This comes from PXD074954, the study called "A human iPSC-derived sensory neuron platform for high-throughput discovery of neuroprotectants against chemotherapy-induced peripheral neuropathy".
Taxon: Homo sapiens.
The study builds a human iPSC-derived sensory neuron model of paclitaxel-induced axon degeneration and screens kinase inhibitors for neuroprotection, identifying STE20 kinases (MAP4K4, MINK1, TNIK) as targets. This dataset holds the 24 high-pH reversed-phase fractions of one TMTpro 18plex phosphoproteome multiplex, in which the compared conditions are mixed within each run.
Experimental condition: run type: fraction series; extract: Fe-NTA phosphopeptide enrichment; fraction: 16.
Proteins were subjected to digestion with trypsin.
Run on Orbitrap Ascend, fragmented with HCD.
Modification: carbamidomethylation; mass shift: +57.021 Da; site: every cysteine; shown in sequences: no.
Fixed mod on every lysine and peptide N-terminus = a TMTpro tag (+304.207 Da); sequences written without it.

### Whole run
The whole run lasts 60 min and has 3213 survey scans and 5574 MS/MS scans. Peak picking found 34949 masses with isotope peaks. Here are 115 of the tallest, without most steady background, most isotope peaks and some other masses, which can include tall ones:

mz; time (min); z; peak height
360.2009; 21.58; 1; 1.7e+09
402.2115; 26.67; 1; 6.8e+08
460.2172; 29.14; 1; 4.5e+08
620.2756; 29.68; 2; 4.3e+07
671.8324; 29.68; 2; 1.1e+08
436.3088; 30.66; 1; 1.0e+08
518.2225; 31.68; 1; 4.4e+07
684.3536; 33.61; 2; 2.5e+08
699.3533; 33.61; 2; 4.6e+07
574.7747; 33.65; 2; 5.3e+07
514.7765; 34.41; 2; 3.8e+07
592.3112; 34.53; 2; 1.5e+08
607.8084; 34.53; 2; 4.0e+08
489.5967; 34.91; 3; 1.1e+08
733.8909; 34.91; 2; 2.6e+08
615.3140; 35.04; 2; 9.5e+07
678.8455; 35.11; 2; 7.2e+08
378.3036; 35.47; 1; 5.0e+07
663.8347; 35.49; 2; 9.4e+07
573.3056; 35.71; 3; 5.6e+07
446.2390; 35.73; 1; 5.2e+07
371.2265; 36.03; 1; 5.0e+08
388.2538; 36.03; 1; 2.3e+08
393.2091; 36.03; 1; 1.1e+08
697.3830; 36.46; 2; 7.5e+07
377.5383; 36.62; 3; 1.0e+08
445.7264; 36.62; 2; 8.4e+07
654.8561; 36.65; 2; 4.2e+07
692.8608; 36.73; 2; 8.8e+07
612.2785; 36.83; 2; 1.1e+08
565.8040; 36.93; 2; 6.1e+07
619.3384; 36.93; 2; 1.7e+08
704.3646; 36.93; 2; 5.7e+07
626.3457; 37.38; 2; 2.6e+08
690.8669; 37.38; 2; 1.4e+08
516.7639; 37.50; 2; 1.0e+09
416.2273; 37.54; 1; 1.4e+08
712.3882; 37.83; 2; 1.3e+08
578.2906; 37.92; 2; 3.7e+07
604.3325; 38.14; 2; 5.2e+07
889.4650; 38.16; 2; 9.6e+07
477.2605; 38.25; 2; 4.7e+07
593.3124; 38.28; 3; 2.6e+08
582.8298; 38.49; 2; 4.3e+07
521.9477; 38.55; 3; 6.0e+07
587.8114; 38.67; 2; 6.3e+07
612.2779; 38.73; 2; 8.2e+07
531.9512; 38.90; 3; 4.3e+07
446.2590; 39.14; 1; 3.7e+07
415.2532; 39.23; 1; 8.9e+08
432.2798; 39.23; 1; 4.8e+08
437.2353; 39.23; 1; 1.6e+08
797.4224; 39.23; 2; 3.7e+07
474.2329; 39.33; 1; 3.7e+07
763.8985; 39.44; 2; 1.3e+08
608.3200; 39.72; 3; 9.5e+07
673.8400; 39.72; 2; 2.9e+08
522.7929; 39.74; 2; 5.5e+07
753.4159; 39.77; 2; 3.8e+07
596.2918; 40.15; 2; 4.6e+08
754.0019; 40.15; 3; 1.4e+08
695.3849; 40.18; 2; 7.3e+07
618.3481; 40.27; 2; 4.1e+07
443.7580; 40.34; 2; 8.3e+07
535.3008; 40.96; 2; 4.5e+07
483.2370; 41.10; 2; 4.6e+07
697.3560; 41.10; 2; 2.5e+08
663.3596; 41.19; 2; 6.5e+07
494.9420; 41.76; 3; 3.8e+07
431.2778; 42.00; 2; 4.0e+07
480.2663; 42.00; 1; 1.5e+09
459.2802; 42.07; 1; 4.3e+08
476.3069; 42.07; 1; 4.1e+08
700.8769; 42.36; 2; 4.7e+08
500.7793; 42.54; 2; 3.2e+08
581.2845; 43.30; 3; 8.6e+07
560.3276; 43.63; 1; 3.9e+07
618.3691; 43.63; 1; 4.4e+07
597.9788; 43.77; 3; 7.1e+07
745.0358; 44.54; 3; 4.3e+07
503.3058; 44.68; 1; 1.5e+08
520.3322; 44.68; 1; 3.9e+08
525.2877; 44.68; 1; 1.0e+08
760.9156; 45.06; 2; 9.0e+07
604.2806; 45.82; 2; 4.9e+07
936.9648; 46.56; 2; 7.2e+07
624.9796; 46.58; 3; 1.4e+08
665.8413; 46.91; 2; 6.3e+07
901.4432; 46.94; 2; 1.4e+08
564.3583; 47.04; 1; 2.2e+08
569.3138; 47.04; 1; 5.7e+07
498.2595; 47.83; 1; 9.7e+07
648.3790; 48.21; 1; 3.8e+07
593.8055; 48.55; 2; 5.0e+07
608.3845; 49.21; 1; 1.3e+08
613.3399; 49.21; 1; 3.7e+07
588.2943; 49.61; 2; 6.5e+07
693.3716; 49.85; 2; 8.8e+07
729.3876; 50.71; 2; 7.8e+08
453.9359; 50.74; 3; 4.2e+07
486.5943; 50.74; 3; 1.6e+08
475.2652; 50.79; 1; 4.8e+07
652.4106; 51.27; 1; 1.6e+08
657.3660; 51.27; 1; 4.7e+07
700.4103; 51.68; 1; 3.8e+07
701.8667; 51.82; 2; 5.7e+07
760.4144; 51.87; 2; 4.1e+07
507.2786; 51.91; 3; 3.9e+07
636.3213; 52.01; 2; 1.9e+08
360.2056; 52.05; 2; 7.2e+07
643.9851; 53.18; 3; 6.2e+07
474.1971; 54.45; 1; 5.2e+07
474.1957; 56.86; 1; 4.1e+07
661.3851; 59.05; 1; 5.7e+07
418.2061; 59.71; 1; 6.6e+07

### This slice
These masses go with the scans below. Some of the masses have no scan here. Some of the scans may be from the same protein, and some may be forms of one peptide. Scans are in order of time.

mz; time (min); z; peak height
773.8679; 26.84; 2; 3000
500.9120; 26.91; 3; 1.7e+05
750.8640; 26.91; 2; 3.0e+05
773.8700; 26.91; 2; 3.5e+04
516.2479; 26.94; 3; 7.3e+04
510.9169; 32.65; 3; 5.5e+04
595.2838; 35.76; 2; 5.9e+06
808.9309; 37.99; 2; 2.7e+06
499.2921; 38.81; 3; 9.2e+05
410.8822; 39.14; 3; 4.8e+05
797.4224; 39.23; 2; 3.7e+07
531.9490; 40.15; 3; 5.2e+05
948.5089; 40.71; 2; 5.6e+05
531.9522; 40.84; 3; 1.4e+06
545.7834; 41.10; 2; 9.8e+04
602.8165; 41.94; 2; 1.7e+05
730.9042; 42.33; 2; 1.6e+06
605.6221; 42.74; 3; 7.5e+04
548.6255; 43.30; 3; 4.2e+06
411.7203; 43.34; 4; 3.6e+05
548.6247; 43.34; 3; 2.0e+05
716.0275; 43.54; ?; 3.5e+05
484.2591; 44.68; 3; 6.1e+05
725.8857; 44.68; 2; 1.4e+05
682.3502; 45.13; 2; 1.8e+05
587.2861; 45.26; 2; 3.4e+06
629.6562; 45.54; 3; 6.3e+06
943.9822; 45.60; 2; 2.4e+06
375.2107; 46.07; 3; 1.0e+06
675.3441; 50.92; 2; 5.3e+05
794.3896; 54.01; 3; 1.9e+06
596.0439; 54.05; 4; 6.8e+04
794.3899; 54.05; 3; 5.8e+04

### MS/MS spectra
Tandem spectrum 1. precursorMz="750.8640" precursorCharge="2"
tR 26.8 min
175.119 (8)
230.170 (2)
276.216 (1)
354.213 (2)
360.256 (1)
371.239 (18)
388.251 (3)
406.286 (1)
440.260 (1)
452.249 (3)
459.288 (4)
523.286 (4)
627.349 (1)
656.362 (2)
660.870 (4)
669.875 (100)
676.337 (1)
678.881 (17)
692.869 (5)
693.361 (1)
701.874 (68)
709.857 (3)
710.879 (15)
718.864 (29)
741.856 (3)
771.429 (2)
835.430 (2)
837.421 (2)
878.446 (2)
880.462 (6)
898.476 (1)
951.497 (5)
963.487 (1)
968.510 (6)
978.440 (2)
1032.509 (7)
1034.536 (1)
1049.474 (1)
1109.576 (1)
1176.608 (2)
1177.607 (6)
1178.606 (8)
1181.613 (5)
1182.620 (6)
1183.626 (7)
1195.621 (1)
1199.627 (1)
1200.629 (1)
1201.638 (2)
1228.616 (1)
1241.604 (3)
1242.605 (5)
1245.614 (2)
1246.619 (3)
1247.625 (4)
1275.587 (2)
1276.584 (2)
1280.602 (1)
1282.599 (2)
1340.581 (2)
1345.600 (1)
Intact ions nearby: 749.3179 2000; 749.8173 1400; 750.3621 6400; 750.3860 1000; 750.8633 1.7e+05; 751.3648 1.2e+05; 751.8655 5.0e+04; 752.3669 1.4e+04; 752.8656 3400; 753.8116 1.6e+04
Fragment ions: 175.119 -> y1, 371.239 -> y3, 978.440 -> y8, 1049.474 -> y9, 452.249 -> b1, 523.286 -> b2, 835.430 -> b5, 963.487 -> b6, 354.213 -> y3-NH3, 440.260 -> y4-H3PO4, 880.462 -> y8-H3PO4, 951.497 -> y9-H3PO4, 459.288 -> b2-CH4SO, 771.429 -> b5-CH4SO, 1032.509 -> b7-H3PO4, 701.874 -> p-H3PO4 2+, 718.864 -> p-CH4SO 2+, 741.856 -> p-H2O 2+
Possible sequences: {"M[Oxidation]APSQQS[Phospho]PVR": 0.99}

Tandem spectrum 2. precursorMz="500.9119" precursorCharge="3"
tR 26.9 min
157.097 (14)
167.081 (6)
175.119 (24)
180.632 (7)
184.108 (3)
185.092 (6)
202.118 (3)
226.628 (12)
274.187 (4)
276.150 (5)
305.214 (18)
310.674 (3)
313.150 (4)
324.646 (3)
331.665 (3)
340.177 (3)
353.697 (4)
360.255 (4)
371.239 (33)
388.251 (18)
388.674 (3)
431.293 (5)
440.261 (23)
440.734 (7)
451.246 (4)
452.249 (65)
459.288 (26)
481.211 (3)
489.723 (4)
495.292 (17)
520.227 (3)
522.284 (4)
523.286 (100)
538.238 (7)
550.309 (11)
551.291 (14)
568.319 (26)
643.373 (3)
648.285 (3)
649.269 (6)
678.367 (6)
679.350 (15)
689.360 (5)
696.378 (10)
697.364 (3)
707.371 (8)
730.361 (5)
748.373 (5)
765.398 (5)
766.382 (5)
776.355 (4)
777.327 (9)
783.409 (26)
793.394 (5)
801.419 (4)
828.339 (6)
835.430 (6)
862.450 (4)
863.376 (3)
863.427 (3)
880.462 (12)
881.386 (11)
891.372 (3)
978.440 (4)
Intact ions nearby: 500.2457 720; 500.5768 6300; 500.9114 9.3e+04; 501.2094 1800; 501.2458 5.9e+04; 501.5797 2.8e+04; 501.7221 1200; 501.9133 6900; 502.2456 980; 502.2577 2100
The same neutral mass as scan 1, in a different charge state and at about the same time. Shared peaks include that scan's b1, b2, b5, y1, y3 and y8.
Fragment ions: 175.119 -> y1, 274.187 -> y2, 371.239 -> y3, 538.238 -> y4, 881.386 -> y7, 978.440 -> y8, 489.723 -> y8 2+, 452.249 -> b1, 523.286 -> b2, 707.371 -> b4, 835.430 -> b5, 440.261 -> y4-H3PO4, 520.227 -> y4-H2O, 568.319 -> y5-H3PO4, 648.285 -> y5-H2O, 649.269 -> y5-NH3, 324.646 -> y5-H2O 2+, 696.378 -> y6-H3PO4, 777.327 -> y6-NH3, 388.674 -> y6-H2O 2+, 783.409 -> y7-H3PO4, 863.376 -> y7-H2O, 880.462 -> y8-H3PO4, 440.734 -> y8-H3PO4 2+, 481.211 -> y8-NH3 2+, 459.288 -> b2-CH4SO, 643.373 -> b4-CH4SO, 689.360 -> b4-H2O, 495.292 -> a2, 157.097 -> int. PS-CO, 167.081 -> int. PS-H2O, 185.092 -> int. PS, 313.150 -> int. PSQ, 305.214 -> cleaved tag
Possible sequences: {"M[Oxidation]APSQQS[Phospho]PVR": 0.99}

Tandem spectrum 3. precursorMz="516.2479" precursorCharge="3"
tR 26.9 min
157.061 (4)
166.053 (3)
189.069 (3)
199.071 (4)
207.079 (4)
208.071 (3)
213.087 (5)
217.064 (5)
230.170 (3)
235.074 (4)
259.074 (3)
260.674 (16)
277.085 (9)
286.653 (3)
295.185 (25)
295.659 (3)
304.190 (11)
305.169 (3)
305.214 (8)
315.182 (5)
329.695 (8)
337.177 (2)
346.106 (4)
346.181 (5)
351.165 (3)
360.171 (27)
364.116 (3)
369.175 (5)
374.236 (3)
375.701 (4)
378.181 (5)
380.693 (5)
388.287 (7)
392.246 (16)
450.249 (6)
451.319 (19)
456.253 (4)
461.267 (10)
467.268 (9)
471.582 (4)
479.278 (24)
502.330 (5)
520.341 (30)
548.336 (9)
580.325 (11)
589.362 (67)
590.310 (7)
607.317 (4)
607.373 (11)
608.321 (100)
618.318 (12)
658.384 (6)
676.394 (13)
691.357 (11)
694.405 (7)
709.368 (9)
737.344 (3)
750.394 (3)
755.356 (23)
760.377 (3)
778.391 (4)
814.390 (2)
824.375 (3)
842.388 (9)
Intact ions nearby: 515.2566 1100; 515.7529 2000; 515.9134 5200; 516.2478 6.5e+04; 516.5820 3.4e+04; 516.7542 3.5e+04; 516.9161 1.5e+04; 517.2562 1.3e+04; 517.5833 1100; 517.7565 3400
Fragment ions: 451.319 -> y1, 618.318 -> y2, 392.246 -> b1, 479.278 -> b2, 608.321 -> b3, 755.356 -> b4, 842.388 -> b5, 520.341 -> y2-H3PO4, 260.674 -> y2-H3PO4 2+, 607.373 -> y3-H3PO4, 304.190 -> y3-H3PO4 2+, 694.405 -> y4-H3PO4, 461.267 -> b2-H2O, 590.310 -> b3-H2O, 691.357 -> b4-CH4SO, 737.344 -> b4-H2O, 778.391 -> b5-CH4SO, 824.375 -> b5-H2O, 580.325 -> a3, 814.390 -> a5, 207.079 -> int. M[Oxidation]S-CO, 217.064 -> int. M[Oxidation]S-H2O, 235.074 -> int. M[Oxidation]S, 259.074 -> int. EM[Oxidation]-H2O, 277.085 -> int. EM[Oxidation], 346.106 -> int. SEM[Oxidation]-H2O, 364.116 -> int. SEM[Oxidation], 305.214 -> cleaved tag
Possible sequences: {"SSEM[Oxidation]SSS[Phospho]K": 0.99}

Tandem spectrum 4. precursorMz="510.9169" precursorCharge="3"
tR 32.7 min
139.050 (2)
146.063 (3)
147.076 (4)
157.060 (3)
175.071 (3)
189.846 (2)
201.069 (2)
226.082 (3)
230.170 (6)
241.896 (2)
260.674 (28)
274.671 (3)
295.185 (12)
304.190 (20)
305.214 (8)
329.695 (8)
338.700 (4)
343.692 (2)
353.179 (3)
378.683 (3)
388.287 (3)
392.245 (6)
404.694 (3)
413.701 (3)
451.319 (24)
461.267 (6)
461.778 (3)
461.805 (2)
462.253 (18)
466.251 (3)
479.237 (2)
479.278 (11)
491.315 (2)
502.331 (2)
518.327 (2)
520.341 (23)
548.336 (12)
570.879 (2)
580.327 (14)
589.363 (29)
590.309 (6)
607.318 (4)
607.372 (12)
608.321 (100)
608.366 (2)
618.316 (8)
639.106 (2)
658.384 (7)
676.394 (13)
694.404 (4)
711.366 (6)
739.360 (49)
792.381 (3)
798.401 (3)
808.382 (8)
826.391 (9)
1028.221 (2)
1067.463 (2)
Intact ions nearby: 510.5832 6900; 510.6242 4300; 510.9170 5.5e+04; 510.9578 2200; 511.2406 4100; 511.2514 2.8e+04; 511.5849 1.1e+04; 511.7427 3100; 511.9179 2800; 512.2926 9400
Against scan 3, this peptide measures about 15.99 Da lighter. Shared peaks include that scan's b1, b2, b3, y1 and y2. Shifted by that mass: that scan's b4 to 739.360, b5 to 826.391.
Fragment ions: 451.319 -> y1, 618.316 -> y2, 353.179 -> y3 2+, 792.381 -> y4, 392.245 -> b1, 479.278 -> b2, 608.321 -> b3, 739.360 -> b4, 826.391 -> b5, 520.341 -> y2-H3PO4, 260.674 -> y2-H3PO4 2+, 607.372 -> y3-H3PO4, 304.190 -> y3-H3PO4 2+, 694.404 -> y4-H3PO4, 461.267 -> b2-H2O, 590.309 -> b3-H2O, 808.382 -> b5-H2O, 580.327 -> a3, 711.366 -> a4, 798.401 -> a5, 147.076 -> int. SS-CO, 157.060 -> int. SS-H2O, 175.071 -> int. SS, 305.214 -> cleaved tag
Possible sequences: {"SSEMSSS[Phospho]K": 0.99}

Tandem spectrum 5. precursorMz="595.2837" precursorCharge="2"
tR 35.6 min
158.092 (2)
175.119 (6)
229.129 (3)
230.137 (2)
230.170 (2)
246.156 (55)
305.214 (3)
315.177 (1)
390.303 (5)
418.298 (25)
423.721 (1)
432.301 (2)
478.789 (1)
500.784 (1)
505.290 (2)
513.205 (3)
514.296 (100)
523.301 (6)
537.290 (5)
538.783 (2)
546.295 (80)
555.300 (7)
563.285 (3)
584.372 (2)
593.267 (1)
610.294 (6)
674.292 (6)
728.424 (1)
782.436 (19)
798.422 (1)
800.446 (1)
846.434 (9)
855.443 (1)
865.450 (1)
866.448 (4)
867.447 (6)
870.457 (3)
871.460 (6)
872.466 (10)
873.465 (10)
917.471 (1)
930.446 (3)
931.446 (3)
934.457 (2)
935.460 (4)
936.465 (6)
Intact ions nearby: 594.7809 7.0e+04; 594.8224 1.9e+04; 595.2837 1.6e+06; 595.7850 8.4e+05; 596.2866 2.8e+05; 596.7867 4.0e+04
Fragment ions: 175.119 -> y1, 246.156 -> y2, 418.298 -> b1, 158.092 -> y1-NH3, 229.129 -> y2-NH3, 674.292 -> y6-H3PO4, 584.372 -> b3-H3PO4, 846.434 -> b5-H3PO4, 917.471 -> b6-H3PO4, 390.303 -> a1, 546.295 -> p-H3PO4 2+, 563.285 -> p-CH4SO 2+, 305.214 -> cleaved tag
Possible sequences: {"LPS[Phospho]M[Oxidation]DAR": 0.99}

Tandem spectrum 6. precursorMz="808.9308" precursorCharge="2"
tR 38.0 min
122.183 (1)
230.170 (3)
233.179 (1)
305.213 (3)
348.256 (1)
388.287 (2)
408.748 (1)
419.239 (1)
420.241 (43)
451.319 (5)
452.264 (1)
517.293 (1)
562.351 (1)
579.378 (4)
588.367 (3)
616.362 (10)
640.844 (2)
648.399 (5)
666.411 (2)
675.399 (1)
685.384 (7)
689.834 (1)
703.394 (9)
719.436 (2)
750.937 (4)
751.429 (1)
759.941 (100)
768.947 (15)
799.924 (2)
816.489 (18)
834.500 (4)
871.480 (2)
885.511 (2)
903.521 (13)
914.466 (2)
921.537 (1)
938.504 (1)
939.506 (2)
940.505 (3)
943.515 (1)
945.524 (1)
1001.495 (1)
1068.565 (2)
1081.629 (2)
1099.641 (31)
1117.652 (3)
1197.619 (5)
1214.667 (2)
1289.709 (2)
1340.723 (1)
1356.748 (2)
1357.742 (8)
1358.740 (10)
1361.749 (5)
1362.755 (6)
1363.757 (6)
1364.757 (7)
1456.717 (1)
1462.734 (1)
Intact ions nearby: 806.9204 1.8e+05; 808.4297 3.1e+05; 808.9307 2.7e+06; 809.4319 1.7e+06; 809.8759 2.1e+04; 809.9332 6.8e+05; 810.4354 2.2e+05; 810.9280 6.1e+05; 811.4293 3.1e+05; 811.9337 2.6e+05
Fragment ions: 451.319 -> y1, 579.378 -> y2, 914.466 -> y5, 1001.495 -> y6, 1197.619 -> y8, 420.241 -> b1, 517.293 -> b2, 616.362 -> b3, 703.394 -> b4, 871.480 -> b6, 562.351 -> y2-NH3, 648.399 -> y3-H3PO4, 719.436 -> y4-H3PO4, 816.489 -> y5-H3PO4, 408.748 -> y5-H3PO4 2+, 903.521 -> y6-H3PO4, 452.264 -> y6-H3PO4 2+, 1099.641 -> y8-H3PO4, 685.384 -> b4-H2O, 940.505 -> b7-H3PO4, 1068.565 -> b8-H3PO4, 588.367 -> a3, 675.399 -> a4, 759.941 -> p-H3PO4 2+, 799.924 -> p-H2O 2+, 305.213 -> cleaved tag
Possible sequences: {"DPVSPAS[Phospho]QK": 0.99}

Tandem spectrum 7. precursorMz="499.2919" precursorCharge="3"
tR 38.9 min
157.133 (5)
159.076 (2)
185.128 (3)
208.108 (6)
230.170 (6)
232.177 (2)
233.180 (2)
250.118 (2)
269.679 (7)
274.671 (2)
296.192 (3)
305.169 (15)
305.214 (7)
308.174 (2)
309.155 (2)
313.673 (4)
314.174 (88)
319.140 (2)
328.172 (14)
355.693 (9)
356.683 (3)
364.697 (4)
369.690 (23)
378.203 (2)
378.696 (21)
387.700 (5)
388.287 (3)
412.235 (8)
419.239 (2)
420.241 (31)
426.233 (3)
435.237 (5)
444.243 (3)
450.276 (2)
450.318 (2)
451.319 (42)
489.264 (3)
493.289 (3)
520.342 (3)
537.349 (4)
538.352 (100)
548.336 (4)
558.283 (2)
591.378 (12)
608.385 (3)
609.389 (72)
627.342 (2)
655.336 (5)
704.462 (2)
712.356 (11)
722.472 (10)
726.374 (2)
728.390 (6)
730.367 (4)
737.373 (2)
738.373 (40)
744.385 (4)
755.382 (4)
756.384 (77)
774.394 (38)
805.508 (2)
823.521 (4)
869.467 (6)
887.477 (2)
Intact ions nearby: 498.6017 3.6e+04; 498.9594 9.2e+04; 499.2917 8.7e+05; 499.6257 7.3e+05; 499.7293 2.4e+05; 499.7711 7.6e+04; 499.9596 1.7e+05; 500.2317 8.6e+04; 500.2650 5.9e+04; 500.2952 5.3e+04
Fragment ions: 451.319 -> y1, 538.352 -> y2, 269.679 -> y2 2+, 609.389 -> y3, 722.472 -> y4, 823.521 -> y5, 420.241 -> b1, 489.264 -> b2, 774.394 -> b5, 887.477 -> b6, 520.342 -> y2-H2O, 591.378 -> y3-H2O, 296.192 -> y3-H2O 2+, 704.462 -> y4-H2O, 805.508 -> y5-H2O, 558.283 -> b3-H2O, 655.336 -> b4-H2O, 756.384 -> b5-H2O, 869.467 -> b6-H2O, 493.289 -> p-H2O 3+, 157.133 -> int. LA-CO, 159.076 -> int. AS, 185.128 -> int. LA, 305.214 -> cleaved tag
Possible sequences: {"DS[Dehydrated]SPTLASK": 0.55, "DSS[Dehydrated]PTLASK": 0.35}
The peaks do not settle the modification site.

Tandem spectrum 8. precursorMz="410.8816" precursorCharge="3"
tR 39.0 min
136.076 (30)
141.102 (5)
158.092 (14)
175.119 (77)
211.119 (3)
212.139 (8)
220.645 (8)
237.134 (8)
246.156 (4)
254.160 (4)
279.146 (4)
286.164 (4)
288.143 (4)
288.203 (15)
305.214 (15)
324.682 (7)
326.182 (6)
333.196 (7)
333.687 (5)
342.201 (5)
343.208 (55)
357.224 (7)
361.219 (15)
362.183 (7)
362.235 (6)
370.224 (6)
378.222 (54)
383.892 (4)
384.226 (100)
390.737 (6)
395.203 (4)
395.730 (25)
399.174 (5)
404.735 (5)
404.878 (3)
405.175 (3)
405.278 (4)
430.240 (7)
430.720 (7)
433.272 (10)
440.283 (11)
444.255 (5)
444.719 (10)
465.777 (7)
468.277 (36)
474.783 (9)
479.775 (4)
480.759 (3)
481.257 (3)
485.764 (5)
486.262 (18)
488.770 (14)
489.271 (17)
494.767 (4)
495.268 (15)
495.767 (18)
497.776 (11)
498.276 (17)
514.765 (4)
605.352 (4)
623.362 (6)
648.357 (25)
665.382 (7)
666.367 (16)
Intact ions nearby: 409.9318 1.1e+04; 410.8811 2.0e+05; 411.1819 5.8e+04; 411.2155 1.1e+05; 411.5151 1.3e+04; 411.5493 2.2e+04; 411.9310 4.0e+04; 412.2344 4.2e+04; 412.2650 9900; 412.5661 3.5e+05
Fragment ions: 175.119 -> y1, 246.156 -> y2, 343.208 -> y3, 468.277 -> b1, 361.219 -> b3 2+, 444.719 -> b4 2+, 158.092 -> y1-NH3, 326.182 -> y3-NH3, 665.382 -> y6-H3PO4, 333.196 -> y6-H3PO4 2+, 395.730 -> b4-H3PO4 2+, 444.255 -> b5-H3PO4 2+, 479.775 -> b6-H3PO4 2+, 440.283 -> a1, 378.222 -> p-H3PO4 3+, 404.878 -> p-H2O 3+, 254.160 -> int. PR, 136.076 -> immonium Y, 305.214 -> cleaved tag
Possible sequences: {"YPRS[Phospho]PAR": 0.99}

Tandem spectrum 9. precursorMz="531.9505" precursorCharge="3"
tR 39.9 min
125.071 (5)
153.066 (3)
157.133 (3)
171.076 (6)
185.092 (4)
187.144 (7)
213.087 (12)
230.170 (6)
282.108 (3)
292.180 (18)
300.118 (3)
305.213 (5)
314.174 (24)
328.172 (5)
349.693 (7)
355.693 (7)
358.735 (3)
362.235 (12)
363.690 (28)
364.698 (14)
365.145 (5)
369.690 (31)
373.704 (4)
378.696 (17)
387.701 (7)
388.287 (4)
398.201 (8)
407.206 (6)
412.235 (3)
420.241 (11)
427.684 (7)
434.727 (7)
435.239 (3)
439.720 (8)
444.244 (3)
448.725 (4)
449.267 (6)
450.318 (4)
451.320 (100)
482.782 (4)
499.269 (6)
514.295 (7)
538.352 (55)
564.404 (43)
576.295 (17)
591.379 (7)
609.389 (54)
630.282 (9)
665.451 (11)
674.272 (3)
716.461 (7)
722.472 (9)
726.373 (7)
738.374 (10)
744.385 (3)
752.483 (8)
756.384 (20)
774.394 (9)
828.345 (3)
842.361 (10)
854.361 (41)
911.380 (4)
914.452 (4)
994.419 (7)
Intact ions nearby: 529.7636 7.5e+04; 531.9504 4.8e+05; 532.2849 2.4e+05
Fragment ions: 451.320 -> y1, 538.352 -> y2, 609.389 -> y3, 722.472 -> y4, 420.241 -> b1, 674.272 -> b3, 591.379 -> y3-H2O, 576.295 -> b3-H3PO4, 774.394 -> b5-H3PO4, 854.361 -> b5-H2O, 305.213 -> cleaved tag
Possible sequences: {"DSS[Phospho]PTLASK": 0.75, "DS[Phospho]SPTLASK": 0.25}
The peaks do not settle the modification site.

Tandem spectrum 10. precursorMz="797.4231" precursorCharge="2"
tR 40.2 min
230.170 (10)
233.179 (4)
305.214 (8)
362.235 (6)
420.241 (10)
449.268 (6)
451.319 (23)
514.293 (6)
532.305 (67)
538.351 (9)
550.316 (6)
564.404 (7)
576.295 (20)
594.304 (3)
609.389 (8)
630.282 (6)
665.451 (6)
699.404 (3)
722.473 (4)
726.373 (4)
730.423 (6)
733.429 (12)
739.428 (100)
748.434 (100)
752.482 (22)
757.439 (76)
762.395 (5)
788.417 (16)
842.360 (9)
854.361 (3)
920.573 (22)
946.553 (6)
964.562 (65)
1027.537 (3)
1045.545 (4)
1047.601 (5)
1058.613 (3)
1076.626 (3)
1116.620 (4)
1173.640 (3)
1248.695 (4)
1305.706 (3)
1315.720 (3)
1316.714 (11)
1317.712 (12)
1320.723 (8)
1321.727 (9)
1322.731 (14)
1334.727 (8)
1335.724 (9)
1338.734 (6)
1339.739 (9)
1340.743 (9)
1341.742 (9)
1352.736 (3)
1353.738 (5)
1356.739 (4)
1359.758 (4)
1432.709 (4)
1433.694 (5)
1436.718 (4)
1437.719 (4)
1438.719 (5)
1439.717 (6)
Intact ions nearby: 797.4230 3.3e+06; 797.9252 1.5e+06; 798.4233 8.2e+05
Fragment ions: 451.319 -> y1, 538.351 -> y2, 609.389 -> y3, 722.473 -> y4, 920.573 -> y6, 420.241 -> b1, 1076.626 -> y8-H3PO4, 576.295 -> b3-H3PO4, 854.361 -> b5-H2O, 1045.545 -> b8-H3PO4, 748.434 -> p-H3PO4 2+, 788.417 -> p-H2O 2+, 305.214 -> cleaved tag
Possible sequences: {"DSS[Phospho]PTLASK": 0.80, "DS[Phospho]SPTLASK": 0.15}
The peaks do not settle the modification site.
Another precursor seems to contribute: GST[Phospho]PDSTLK (2+), giving 449.268 -> b2, 564.404 -> y2, 630.282 -> b3, 665.451 -> y3, 752.482 -> y4, 842.360 -> b5, 964.562 -> y6

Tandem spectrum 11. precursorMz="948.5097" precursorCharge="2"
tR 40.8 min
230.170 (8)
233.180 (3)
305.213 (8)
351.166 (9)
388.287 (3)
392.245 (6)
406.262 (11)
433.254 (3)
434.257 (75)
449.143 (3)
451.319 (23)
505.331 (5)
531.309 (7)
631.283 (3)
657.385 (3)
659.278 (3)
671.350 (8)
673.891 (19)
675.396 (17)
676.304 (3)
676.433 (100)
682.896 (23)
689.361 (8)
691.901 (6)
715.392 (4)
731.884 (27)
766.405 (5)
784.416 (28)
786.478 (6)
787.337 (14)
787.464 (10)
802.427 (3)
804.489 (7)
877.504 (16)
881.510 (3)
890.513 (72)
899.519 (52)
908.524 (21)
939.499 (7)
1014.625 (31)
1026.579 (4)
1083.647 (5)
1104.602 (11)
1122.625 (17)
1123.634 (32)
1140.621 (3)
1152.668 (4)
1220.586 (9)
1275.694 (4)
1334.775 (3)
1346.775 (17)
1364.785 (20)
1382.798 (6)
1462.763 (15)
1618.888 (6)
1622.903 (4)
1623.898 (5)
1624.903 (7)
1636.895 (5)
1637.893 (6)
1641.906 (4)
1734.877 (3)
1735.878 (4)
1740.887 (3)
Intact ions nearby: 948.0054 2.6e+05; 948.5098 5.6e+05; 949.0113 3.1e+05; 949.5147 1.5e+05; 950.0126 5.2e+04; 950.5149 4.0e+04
Fragment ions: 451.319 -> y1, 676.433 -> y3, 804.489 -> y4, 1014.625 -> y6, 1462.763 -> y10, 731.884 -> y10 2+, 434.257 -> b1, 531.309 -> b2, 715.392 -> b4, 1220.586 -> b8, 786.478 -> y4-H2O, 787.464 -> y4-NH3, 1083.647 -> y7-H3PO4, 1364.785 -> y10-H3PO4, 682.896 -> y10-H3PO4 2+, 784.416 -> b5-H3PO4, 406.262 -> a1, 899.519 -> p-H3PO4 2+, 939.499 -> p-H2O 2+, 449.143 -> int. PPSS[Phospho], 659.278 -> int. PPSS[Phospho]PL, 305.213 -> cleaved tag
Possible sequences: {"EPPSS[Phospho]PLQPQK": 0.99}

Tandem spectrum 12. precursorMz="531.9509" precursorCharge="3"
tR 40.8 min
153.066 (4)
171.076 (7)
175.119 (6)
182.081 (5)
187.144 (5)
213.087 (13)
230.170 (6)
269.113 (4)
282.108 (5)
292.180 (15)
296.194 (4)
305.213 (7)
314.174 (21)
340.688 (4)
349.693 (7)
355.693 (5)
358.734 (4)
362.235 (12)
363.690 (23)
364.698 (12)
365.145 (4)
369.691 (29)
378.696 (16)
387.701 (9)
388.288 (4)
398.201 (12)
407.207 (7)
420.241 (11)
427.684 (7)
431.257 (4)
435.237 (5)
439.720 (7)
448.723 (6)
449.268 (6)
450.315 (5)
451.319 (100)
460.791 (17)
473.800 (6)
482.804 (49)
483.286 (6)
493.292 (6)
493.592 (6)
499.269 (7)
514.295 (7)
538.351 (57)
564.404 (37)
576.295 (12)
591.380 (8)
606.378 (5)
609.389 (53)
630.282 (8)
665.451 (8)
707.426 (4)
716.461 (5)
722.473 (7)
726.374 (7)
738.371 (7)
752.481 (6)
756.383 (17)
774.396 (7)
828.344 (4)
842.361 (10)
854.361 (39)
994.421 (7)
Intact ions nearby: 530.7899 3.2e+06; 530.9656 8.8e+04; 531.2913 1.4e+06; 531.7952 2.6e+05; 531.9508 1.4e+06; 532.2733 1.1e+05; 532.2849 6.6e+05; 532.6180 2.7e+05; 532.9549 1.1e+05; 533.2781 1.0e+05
Fragment ions: 451.319 -> y1, 538.351 -> y2, 609.389 -> y3, 722.473 -> y4, 460.791 -> y6 2+, 420.241 -> b1, 591.380 -> y3-H2O, 296.194 -> y3-H2O 2+, 576.295 -> b3-H3PO4, 774.396 -> b5-H3PO4, 854.361 -> b5-H2O, 305.213 -> cleaved tag
Possible sequences: {"DSS[Phospho]PTLASK": 0.80, "DS[Phospho]SPTLASK": 0.15}
The peaks do not settle the modification site.

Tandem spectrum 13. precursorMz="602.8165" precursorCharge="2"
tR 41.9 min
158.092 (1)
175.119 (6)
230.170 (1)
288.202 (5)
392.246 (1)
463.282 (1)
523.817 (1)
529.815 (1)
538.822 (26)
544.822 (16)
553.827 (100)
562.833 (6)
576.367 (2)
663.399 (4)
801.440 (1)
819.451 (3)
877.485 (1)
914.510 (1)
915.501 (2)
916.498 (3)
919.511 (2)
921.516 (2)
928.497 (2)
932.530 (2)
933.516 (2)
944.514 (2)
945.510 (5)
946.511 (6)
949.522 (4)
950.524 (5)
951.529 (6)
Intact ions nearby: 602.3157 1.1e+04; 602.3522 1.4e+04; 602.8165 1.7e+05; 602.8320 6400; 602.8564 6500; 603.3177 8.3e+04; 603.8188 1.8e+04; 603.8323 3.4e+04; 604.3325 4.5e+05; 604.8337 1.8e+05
Fragment ions: 175.119 -> y1, 288.202 -> y2, 392.246 -> b1, 463.282 -> b2, 576.367 -> b3, 663.399 -> b4, 158.092 -> y1-NH3, 819.451 -> b6-H3PO4, 932.530 -> b7-H3PO4, 553.827 -> p-H3PO4 2+
Possible sequences: {"SALSSS[Phospho]LR": 0.60, "SALSS[Phospho]SLR": 0.30}
The peaks do not settle the modification site.

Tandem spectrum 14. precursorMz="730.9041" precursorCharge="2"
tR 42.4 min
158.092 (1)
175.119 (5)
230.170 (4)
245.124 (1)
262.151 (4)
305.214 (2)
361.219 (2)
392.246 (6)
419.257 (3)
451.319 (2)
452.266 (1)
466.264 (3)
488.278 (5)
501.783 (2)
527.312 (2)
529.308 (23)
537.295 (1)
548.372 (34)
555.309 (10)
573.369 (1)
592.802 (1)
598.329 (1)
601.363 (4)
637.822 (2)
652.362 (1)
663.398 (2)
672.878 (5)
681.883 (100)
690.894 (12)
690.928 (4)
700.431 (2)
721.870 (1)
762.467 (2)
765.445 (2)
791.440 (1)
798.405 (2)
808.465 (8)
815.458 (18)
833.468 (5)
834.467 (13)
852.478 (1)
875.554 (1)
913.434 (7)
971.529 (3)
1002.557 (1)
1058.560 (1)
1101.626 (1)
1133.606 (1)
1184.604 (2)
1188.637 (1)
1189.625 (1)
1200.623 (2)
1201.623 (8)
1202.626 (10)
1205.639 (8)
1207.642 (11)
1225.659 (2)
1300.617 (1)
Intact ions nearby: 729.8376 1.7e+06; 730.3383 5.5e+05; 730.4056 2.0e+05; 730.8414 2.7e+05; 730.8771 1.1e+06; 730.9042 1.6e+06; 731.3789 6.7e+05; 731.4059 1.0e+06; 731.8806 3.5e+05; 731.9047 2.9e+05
Fragment ions: 451.319 -> y1, 548.372 -> y2, 663.398 -> y3, 762.467 -> y4, 875.554 -> y5, 419.257 -> b1, 798.405 -> b4, 913.434 -> b5, 488.278 -> b2-H3PO4, 601.363 -> b3-H3PO4, 700.431 -> b4-H3PO4, 815.458 -> b5-H3PO4, 305.214 -> cleaved tag
Possible sequences: {"NS[Phospho]IVDPK": 0.99}

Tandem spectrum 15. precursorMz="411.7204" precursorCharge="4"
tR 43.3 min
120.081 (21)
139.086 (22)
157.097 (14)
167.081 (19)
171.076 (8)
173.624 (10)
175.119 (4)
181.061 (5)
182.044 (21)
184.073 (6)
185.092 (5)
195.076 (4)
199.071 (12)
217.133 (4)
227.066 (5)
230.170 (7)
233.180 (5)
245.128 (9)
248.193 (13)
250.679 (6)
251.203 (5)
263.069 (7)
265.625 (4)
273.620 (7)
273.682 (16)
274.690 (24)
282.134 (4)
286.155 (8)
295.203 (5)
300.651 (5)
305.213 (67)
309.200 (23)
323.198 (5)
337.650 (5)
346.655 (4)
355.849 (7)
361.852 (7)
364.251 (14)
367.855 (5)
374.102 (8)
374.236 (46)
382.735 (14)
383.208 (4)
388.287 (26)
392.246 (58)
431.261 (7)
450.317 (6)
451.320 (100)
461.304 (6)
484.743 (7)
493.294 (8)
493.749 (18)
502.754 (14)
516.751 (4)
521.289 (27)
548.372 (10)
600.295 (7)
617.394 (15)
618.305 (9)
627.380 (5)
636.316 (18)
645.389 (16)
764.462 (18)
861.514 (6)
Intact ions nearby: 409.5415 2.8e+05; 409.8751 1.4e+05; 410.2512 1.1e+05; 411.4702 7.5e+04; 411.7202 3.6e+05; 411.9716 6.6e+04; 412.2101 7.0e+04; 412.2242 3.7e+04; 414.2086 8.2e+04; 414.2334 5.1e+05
Fragment ions: 451.320 -> y1, 548.372 -> y2, 274.690 -> y2 2+, 617.394 -> y3, 309.200 -> y3 2+, 764.462 -> y4, 382.735 -> y4 2+, 861.514 -> y5, 431.261 -> y5 2+, 392.246 -> b1, 521.289 -> b2, 636.316 -> b3, 618.305 -> b3-H2O, 364.251 -> a1, 493.294 -> a2, 139.086 -> int. S[Dehydrated]P-CO, 167.081 -> int. S[Dehydrated]P, 217.133 -> int. PF-CO, 245.128 -> int. PF, 263.069 -> int. DM[Oxidation], 120.081 -> immonium F, 305.213 -> cleaved tag
Possible sequences: {"SEDM[Oxidation]PFS[Dehydrated]PK": 0.90}

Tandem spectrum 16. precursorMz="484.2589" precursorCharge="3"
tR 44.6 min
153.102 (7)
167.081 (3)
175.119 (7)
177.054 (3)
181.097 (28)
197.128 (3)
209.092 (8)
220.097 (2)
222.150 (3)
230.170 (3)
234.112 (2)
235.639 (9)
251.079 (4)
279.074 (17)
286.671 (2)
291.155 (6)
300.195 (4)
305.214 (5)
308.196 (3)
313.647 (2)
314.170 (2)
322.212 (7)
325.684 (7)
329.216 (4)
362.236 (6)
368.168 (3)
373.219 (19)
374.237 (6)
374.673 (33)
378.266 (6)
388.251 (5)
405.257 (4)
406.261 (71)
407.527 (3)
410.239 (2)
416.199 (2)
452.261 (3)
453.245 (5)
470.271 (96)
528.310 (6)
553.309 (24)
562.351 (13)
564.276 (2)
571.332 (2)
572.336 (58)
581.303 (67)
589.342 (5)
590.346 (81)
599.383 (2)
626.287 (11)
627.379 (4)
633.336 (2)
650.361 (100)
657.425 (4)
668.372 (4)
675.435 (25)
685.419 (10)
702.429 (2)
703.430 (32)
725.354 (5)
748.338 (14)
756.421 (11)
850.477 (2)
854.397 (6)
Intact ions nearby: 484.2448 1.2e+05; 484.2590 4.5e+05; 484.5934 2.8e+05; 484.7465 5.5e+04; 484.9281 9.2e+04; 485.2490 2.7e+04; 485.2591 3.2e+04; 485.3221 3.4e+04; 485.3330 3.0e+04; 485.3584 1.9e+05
Fragment ions: 175.119 -> y1, 373.219 -> y3, 470.271 -> y4, 235.639 -> y4 2+, 748.338 -> y6, 374.673 -> y6 2+, 406.261 -> b1, 590.346 -> b3, 703.430 -> b4, 452.261 -> y4-H2O, 453.245 -> y4-NH3, 553.309 -> y5-H3PO4, 650.361 -> y6-H3PO4, 325.684 -> y6-H3PO4 2+, 850.477 -> y8-H3PO4, 572.336 -> b3-H2O, 685.419 -> b4-H2O, 378.266 -> a1, 562.351 -> a3, 675.435 -> a4, 251.079 -> int. PT[Phospho]-CO, 279.074 -> int. PT[Phospho], 305.214 -> cleaved tag
Possible sequences: {"TPSLPT[Phospho]PPTR": 0.99}

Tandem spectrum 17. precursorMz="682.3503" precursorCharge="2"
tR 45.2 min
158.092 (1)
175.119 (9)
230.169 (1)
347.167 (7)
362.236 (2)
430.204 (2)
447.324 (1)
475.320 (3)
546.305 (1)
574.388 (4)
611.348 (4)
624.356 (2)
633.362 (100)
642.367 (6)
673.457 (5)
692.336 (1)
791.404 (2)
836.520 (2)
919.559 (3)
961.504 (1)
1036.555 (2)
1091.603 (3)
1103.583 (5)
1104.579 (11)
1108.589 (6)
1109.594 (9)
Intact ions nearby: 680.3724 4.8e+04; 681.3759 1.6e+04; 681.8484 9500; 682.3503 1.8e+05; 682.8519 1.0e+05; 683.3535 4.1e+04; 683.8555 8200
Fragment ions: 175.119 -> y1, 347.167 -> y3, 362.236 -> b1, 475.320 -> b2, 574.388 -> b3, 673.457 -> b4, 836.520 -> b5, 158.092 -> y1-NH3, 430.204 -> y4-H3PO4, 692.336 -> y6-H3PO4, 791.404 -> y7-H3PO4, 919.559 -> b6-H3PO4, 1091.603 -> b8-H3PO4, 447.324 -> a2, 633.362 -> p-H3PO4 2+
Possible sequences: {"GIVVYT[Phospho]GDR": 0.99}

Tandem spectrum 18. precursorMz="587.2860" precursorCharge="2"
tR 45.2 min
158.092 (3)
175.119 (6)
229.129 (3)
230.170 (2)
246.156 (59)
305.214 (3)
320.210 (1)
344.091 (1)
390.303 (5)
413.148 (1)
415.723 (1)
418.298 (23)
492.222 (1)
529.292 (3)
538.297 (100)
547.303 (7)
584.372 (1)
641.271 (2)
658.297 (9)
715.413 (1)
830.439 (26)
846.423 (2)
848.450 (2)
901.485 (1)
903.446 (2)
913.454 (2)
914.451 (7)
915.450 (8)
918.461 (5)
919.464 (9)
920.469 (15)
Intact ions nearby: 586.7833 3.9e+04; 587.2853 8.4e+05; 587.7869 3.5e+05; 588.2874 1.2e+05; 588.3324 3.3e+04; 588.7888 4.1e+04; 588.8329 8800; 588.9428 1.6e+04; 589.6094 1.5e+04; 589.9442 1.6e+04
Against scan 5, the neutral mass is about 16.00 Da lighter. Recurring here: scan 5's b1, y1 and y2.
Fragment ions: 175.119 -> y1, 246.156 -> y2, 492.222 -> y4, 418.298 -> b1, 158.092 -> y1-NH3, 229.129 -> y2-NH3, 658.297 -> y6-H3PO4, 584.372 -> b3-H3PO4, 715.413 -> b4-H3PO4, 830.439 -> b5-H3PO4, 901.485 -> b6-H3PO4, 390.303 -> a1, 538.297 -> p-H3PO4 2+, 305.214 -> cleaved tag
Possible sequences: {"LPS[Phospho]MDAR": 0.99}

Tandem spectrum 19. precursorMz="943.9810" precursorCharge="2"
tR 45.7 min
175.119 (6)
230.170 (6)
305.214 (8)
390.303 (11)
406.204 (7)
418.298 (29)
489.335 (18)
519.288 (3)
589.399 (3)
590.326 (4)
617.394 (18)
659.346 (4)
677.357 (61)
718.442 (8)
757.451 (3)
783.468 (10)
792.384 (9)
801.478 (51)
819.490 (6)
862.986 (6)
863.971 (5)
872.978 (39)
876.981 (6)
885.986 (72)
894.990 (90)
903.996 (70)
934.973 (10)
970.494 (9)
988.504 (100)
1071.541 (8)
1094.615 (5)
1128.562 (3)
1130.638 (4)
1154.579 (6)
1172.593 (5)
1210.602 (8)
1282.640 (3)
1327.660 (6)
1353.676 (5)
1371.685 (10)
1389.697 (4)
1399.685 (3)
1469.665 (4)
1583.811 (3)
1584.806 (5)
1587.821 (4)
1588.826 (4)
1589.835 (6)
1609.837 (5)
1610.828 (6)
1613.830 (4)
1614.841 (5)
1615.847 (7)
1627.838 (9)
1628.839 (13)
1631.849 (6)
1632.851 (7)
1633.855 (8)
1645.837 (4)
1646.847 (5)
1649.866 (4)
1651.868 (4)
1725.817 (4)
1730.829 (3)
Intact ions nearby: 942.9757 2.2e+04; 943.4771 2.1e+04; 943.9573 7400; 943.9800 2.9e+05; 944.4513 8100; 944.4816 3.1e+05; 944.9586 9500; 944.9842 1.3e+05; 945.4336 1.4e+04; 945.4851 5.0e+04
Fragment ions: 175.119 -> y1, 406.204 -> y4, 519.288 -> y5, 590.326 -> y6, 677.357 -> y7, 792.384 -> y8, 988.504 -> y10, 1469.665 -> y14, 418.298 -> b1, 489.335 -> b2, 617.394 -> b3, 718.442 -> b4, 1210.602 -> b8, 659.346 -> y7-H2O, 970.494 -> y10-H2O, 1071.541 -> y11-H3PO4, 1172.593 -> y12-H3PO4, 1371.685 -> y14-H3PO4, 801.478 -> b5-H3PO4, 390.303 -> a1, 589.399 -> a3, 894.990 -> p-H3PO4 2+, 934.973 -> p-H2O 2+, 305.214 -> cleaved tag
Possible sequences: {"LAQTT[Phospho]PVDSALGSSR": 0.99}

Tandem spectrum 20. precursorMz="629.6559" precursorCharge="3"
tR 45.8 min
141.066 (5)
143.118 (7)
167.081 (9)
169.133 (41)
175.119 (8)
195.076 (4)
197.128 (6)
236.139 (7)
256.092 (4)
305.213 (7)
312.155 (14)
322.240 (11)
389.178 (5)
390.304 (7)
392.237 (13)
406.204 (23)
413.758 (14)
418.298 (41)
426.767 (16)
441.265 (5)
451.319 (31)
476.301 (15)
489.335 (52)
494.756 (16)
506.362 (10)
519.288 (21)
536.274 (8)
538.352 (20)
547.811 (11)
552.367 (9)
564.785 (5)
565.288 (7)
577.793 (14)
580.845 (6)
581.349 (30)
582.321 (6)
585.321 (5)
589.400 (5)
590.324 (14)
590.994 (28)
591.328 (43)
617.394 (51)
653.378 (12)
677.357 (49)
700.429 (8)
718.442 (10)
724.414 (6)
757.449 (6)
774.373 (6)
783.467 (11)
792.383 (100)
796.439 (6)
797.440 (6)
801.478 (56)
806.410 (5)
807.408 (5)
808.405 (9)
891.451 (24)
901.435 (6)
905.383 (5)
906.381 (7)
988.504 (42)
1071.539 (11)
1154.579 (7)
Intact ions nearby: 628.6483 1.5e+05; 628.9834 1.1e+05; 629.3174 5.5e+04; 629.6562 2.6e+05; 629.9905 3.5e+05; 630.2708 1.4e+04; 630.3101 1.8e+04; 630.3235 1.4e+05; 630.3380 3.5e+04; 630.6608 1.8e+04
Same neutral mass as scan 19, at another charge and at about the same time. Shared peaks include that scan's b4, y1, y4, y5, y6, y7, y8 and y10.
Fragment ions: 175.119 -> y1, 406.204 -> y4, 519.288 -> y5, 590.324 -> y6, 677.357 -> y7, 792.383 -> y8, 891.451 -> y9, 988.504 -> y10, 494.756 -> y10 2+, 418.298 -> b1, 489.335 -> b2, 617.394 -> b3, 718.442 -> b4, 389.178 -> y4-NH3, 774.373 -> y8-H2O, 1071.539 -> y11-H3PO4, 536.274 -> y11-H3PO4 2+, 700.429 -> b4-H2O, 801.478 -> b5-H3PO4, 390.304 -> a1, 589.400 -> a3, 169.133 -> int. PV-CO, 197.128 -> int. PV, 312.155 -> int. PVD, 305.213 -> cleaved tag
Possible sequences: {"LAQTT[Phospho]PVDSALGSSR": 0.99}

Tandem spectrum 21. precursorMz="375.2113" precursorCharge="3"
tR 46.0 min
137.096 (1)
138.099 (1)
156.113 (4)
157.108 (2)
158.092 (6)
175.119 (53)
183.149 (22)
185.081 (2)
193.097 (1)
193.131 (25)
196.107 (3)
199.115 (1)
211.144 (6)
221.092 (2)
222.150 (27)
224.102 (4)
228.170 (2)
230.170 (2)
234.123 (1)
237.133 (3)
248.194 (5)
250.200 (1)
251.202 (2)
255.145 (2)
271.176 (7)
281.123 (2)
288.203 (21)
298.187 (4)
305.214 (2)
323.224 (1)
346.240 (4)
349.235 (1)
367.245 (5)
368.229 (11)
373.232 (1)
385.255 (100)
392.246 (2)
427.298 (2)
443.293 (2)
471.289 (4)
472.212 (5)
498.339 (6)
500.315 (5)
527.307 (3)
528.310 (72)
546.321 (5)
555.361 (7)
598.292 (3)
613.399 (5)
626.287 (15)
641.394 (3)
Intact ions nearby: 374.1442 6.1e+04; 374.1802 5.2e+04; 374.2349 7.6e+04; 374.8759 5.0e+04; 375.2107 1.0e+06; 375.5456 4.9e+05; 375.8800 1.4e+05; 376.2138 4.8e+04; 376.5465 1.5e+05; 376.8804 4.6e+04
Fragment ions: 175.119 -> y1, 288.203 -> y2, 385.255 -> y3, 193.131 -> y3 2+, 498.339 -> y4, 555.361 -> y5, 472.212 -> b1, 626.287 -> b3, 157.108 -> y1-H2O, 158.092 -> y1-NH3, 271.176 -> y2-NH3, 367.245 -> y3-H2O, 368.229 -> y3-NH3, 471.289 -> b2-H3PO4, 528.310 -> b3-H3PO4, 641.394 -> b4-H3PO4, 598.292 -> a3, 183.149 -> int. LP-CO, 211.144 -> int. LP, 305.214 -> cleaved tag
Possible sequences: {"S[Phospho]PGLPIR": 0.75, "S[Phospho]PGLPLR": 0.20}
These differ only by I and L, which have the same mass.

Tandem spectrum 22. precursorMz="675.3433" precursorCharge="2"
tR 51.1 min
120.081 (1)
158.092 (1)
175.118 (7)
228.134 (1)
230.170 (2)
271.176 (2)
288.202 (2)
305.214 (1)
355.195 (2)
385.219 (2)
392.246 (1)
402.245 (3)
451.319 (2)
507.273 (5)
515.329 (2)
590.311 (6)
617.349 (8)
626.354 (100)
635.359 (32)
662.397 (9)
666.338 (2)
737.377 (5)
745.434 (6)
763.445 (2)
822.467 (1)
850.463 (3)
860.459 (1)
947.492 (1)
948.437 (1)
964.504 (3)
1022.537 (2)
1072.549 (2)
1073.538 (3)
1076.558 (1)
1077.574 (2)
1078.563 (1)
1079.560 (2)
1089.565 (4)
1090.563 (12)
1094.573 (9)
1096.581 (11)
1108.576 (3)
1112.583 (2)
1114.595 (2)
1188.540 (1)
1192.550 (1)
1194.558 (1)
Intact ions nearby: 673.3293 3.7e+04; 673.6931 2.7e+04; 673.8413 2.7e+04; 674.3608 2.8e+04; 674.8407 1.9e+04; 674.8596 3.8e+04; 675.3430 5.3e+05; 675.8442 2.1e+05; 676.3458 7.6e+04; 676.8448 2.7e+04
Fragment ions: 175.118 -> y1, 288.202 -> y2, 402.245 -> y3, 515.329 -> y4, 662.397 -> y5, 392.246 -> b1, 507.273 -> b2, 948.437 -> b5, 158.092 -> y1-NH3, 271.176 -> y2-NH3, 385.219 -> y3-NH3, 745.434 -> y6-H3PO4, 860.459 -> y7-H3PO4, 590.311 -> b3-H3PO4, 737.377 -> b4-H3PO4, 850.463 -> b5-H3PO4, 964.504 -> b6-H3PO4, 626.354 -> p-H3PO4 2+, 666.338 -> p-H2O 2+, 228.134 -> int. IN, 120.081 -> immonium F, 305.214 -> cleaved tag
Possible sequences: {"SDT[Phospho]FINLR": 0.99}

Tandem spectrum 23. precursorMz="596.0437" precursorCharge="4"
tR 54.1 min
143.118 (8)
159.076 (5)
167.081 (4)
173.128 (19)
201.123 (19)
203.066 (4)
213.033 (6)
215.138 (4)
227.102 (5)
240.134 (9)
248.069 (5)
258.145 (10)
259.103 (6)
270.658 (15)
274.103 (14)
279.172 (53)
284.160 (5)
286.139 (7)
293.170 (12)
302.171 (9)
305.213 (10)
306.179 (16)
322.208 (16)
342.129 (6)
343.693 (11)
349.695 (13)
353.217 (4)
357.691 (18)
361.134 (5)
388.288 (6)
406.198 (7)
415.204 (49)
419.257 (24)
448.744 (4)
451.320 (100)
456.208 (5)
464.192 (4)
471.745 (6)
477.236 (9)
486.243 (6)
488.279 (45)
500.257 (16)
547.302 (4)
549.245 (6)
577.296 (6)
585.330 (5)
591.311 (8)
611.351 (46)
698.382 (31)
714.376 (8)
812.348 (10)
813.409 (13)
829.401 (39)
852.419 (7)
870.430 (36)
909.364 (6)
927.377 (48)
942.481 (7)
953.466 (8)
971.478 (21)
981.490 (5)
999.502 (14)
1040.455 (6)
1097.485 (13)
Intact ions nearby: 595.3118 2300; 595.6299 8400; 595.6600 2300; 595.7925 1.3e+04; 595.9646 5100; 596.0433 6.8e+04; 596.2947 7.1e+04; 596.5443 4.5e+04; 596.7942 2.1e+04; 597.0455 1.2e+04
Fragment ions: 451.320 -> y1, 611.351 -> y2, 306.179 -> y2 2+, 698.382 -> y3, 349.695 -> y3 2+, 813.409 -> y4, 870.430 -> y5, 971.478 -> y6, 486.243 -> y6 2+, 419.257 -> b1, 812.348 -> b4, 927.377 -> b5, 1040.455 -> b6, 1097.485 -> b7, 852.419 -> y5-H2O, 953.466 -> y6-H2O, 477.236 -> y6-H2O 2+, 577.296 -> y8-H2O 2+, 488.279 -> b2-H3PO4, 585.330 -> b3-H3PO4, 714.376 -> b4-H3PO4, 829.401 -> b5-H3PO4, 909.364 -> b5-H2O, 942.481 -> b6-H3PO4, 999.502 -> b7-H3PO4, 159.076 -> int. TG, 173.128 -> int. LS-CO, 201.123 -> int. LS, 203.066 -> int. DS, 215.138 -> int. LT, 227.102 -> int. PE, 240.134 -> int. GLS-H2O, 248.069 -> int. SC, 258.145 -> int. GLS, 274.103 -> int. TGD, 284.160 -> int. SLT-H2O, 286.139 -> int. DLG, 302.171 -> int. SLT, 342.129 -> int. PED, 361.134 -> int. TGDS, 305.213 -> cleaved tag
Possible sequences: {"NS[Phospho]PEDLGLSLTGDSCK": 0.99}

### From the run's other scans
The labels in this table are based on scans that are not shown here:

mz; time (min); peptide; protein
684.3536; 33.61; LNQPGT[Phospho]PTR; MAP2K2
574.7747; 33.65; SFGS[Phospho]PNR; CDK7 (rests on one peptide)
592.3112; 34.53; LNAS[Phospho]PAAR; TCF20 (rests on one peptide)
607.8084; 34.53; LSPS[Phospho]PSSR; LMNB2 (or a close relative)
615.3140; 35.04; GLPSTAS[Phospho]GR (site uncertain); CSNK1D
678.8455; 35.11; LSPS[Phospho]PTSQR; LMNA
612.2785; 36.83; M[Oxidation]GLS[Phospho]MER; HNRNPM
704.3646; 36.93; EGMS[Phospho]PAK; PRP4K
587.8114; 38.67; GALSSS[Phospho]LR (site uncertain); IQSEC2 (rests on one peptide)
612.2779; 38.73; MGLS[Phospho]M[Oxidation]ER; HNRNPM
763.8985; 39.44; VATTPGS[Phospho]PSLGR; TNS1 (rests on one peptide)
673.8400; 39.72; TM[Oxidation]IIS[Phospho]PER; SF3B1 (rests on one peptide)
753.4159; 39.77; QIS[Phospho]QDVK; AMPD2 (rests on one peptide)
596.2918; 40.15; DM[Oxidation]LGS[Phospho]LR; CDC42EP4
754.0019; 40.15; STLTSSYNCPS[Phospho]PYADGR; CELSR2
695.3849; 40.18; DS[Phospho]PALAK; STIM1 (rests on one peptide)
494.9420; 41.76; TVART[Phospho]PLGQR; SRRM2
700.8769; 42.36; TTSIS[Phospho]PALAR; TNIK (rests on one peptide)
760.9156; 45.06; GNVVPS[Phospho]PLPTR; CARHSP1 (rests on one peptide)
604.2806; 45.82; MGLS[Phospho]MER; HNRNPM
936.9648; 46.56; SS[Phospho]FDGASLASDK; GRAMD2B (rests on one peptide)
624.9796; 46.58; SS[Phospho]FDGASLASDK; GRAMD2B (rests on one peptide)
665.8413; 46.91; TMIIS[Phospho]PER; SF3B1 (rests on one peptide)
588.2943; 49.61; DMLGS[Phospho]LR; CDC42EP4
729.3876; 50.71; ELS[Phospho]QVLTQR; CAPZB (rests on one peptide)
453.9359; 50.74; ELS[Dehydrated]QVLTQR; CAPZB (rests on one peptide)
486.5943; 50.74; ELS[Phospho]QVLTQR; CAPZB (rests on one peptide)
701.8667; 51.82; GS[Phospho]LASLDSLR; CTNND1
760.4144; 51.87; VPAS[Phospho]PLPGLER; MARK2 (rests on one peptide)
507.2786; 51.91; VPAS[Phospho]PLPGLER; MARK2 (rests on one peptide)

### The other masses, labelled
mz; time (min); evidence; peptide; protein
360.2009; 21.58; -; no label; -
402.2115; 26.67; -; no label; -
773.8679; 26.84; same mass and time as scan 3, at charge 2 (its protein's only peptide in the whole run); SSEM[Oxidation]SSS[Phospho]K; NEK4 (rests on one peptide)
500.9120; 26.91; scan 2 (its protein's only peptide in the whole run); M[Oxidation]APSQQS[Phospho]PVR; ABI2 (rests on one peptide)
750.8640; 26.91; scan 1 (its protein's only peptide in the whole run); M[Oxidation]APSQQS[Phospho]PVR; ABI2 (rests on one peptide)
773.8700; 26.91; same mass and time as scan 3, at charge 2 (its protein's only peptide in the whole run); SSEM[Oxidation]SSS[Phospho]K; NEK4 (rests on one peptide)
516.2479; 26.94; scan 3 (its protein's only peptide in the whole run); SSEM[Oxidation]SSS[Phospho]K; NEK4 (rests on one peptide)
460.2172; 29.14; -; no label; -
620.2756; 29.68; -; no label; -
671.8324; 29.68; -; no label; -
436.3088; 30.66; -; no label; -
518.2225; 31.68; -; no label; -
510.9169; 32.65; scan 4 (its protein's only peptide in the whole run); SSEMSSS[Phospho]K; NEK4 (rests on one peptide)
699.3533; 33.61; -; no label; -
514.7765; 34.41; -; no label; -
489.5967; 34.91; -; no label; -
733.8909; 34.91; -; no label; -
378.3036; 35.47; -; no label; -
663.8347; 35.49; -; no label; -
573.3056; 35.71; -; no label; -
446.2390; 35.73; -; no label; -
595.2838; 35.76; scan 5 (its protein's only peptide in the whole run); LPS[Phospho]M[Oxidation]DAR; ROBO1 (rests on one peptide)
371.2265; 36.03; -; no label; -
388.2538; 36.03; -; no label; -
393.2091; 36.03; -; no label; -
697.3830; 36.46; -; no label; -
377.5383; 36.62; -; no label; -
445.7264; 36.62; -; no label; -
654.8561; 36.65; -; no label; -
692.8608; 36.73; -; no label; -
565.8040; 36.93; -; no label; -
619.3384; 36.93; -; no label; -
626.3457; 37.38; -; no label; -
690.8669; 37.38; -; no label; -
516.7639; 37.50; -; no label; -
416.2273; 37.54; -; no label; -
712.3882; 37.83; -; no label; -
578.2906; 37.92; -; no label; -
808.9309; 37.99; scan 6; DPVSPAS[Phospho]QK; TP53BP1
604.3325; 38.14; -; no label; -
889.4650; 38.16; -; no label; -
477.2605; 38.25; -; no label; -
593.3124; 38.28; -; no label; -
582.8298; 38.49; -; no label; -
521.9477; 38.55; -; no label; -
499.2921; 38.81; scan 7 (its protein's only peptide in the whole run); DS[Dehydrated]SPTLASK (site uncertain); SIPA1L1 (rests on one peptide)
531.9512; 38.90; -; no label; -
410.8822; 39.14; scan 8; YPRS[Phospho]PAR; HEPACAM
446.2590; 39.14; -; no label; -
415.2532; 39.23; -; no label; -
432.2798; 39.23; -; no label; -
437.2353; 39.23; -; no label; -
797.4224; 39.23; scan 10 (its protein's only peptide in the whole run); DSS[Phospho]PTLASK (site uncertain); SIPA1L1 (rests on one peptide)
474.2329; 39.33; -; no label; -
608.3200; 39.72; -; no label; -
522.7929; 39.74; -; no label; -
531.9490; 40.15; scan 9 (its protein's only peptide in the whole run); DSS[Phospho]PTLASK (site uncertain); SIPA1L1 (rests on one peptide)
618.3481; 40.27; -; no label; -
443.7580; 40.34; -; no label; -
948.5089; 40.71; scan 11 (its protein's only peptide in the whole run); EPPSS[Phospho]PLQPQK; LARP4B (rests on one peptide)
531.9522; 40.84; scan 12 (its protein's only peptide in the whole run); DSS[Phospho]PTLASK (site uncertain); SIPA1L1 (rests on one peptide)
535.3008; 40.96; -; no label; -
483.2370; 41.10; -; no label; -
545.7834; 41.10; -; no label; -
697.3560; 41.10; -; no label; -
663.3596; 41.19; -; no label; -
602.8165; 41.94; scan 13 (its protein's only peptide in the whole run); SALSSS[Phospho]LR (site uncertain); IQSEC1 (rests on one peptide)
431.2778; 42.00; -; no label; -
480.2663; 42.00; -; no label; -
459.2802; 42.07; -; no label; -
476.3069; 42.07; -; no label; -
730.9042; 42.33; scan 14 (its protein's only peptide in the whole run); NS[Phospho]IVDPK; PLCD1 (or a close relative) (rests on one peptide)
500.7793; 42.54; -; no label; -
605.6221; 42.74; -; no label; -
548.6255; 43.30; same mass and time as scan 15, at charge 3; SEDM[Oxidation]PFS[Dehydrated]PK; TP53BP1
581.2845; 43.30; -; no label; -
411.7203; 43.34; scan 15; SEDM[Oxidation]PFS[Dehydrated]PK; TP53BP1
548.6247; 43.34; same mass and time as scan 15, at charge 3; SEDM[Oxidation]PFS[Dehydrated]PK; TP53BP1
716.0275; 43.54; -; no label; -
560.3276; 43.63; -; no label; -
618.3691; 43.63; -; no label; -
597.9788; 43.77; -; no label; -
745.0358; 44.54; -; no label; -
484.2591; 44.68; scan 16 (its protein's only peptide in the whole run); TPSLPT[Phospho]PPTR; MAPT (rests on one peptide)
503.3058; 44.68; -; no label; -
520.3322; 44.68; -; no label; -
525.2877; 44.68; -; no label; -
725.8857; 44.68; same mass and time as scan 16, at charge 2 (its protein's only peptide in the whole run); TPSLPT[Phospho]PPTR; MAPT (rests on one peptide)
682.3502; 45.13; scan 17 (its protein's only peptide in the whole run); GIVVYT[Phospho]GDR; ATP1A1 (rests on one peptide)
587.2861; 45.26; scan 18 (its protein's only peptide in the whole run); LPS[Phospho]MDAR; ROBO1 (rests on one peptide)
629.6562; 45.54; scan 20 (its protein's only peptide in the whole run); LAQTT[Phospho]PVDSALGSSR; RFX7 (rests on one peptide)
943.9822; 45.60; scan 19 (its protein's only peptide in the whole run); LAQTT[Phospho]PVDSALGSSR; RFX7 (rests on one peptide)
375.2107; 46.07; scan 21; S[Phospho]PGLPIR (I or L uncertain); HEPACAM (or a close relative)
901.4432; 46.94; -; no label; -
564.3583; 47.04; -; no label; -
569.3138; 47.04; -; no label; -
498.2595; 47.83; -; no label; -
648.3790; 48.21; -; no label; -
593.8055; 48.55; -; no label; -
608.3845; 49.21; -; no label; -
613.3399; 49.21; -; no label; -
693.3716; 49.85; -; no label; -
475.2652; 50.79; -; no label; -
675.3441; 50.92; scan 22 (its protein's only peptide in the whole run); SDT[Phospho]FINLR; CAPN2 (rests on one peptide)
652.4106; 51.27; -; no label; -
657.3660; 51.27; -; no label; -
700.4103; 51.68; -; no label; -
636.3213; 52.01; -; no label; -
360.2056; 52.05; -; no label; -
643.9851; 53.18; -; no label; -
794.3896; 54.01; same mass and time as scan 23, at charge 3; NS[Phospho]PEDLGLSLTGDSCK; TP53BP1
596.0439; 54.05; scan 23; NS[Phospho]PEDLGLSLTGDSCK; TP53BP1
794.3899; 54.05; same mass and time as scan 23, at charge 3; NS[Phospho]PEDLGLSLTGDSCK; TP53BP1
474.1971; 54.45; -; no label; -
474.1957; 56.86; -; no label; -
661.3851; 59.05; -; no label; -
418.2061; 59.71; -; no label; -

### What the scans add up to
- Scans 6, 15 and 23: 3 peptides of TP53-binding protein 1 (TP53BP1, Q12888). These scans cover residues 259-267, 499-514 and 1098-1106 of its 1972 residues.
- Scans 8 and 21: 2 peptides of Hepatic and glial cell adhesion molecule (HEPACAM, Q14CZ8). These scans cover residues 350-356 and 361-367 of its 416 residues. 1 of the peptides could also come from a close relative.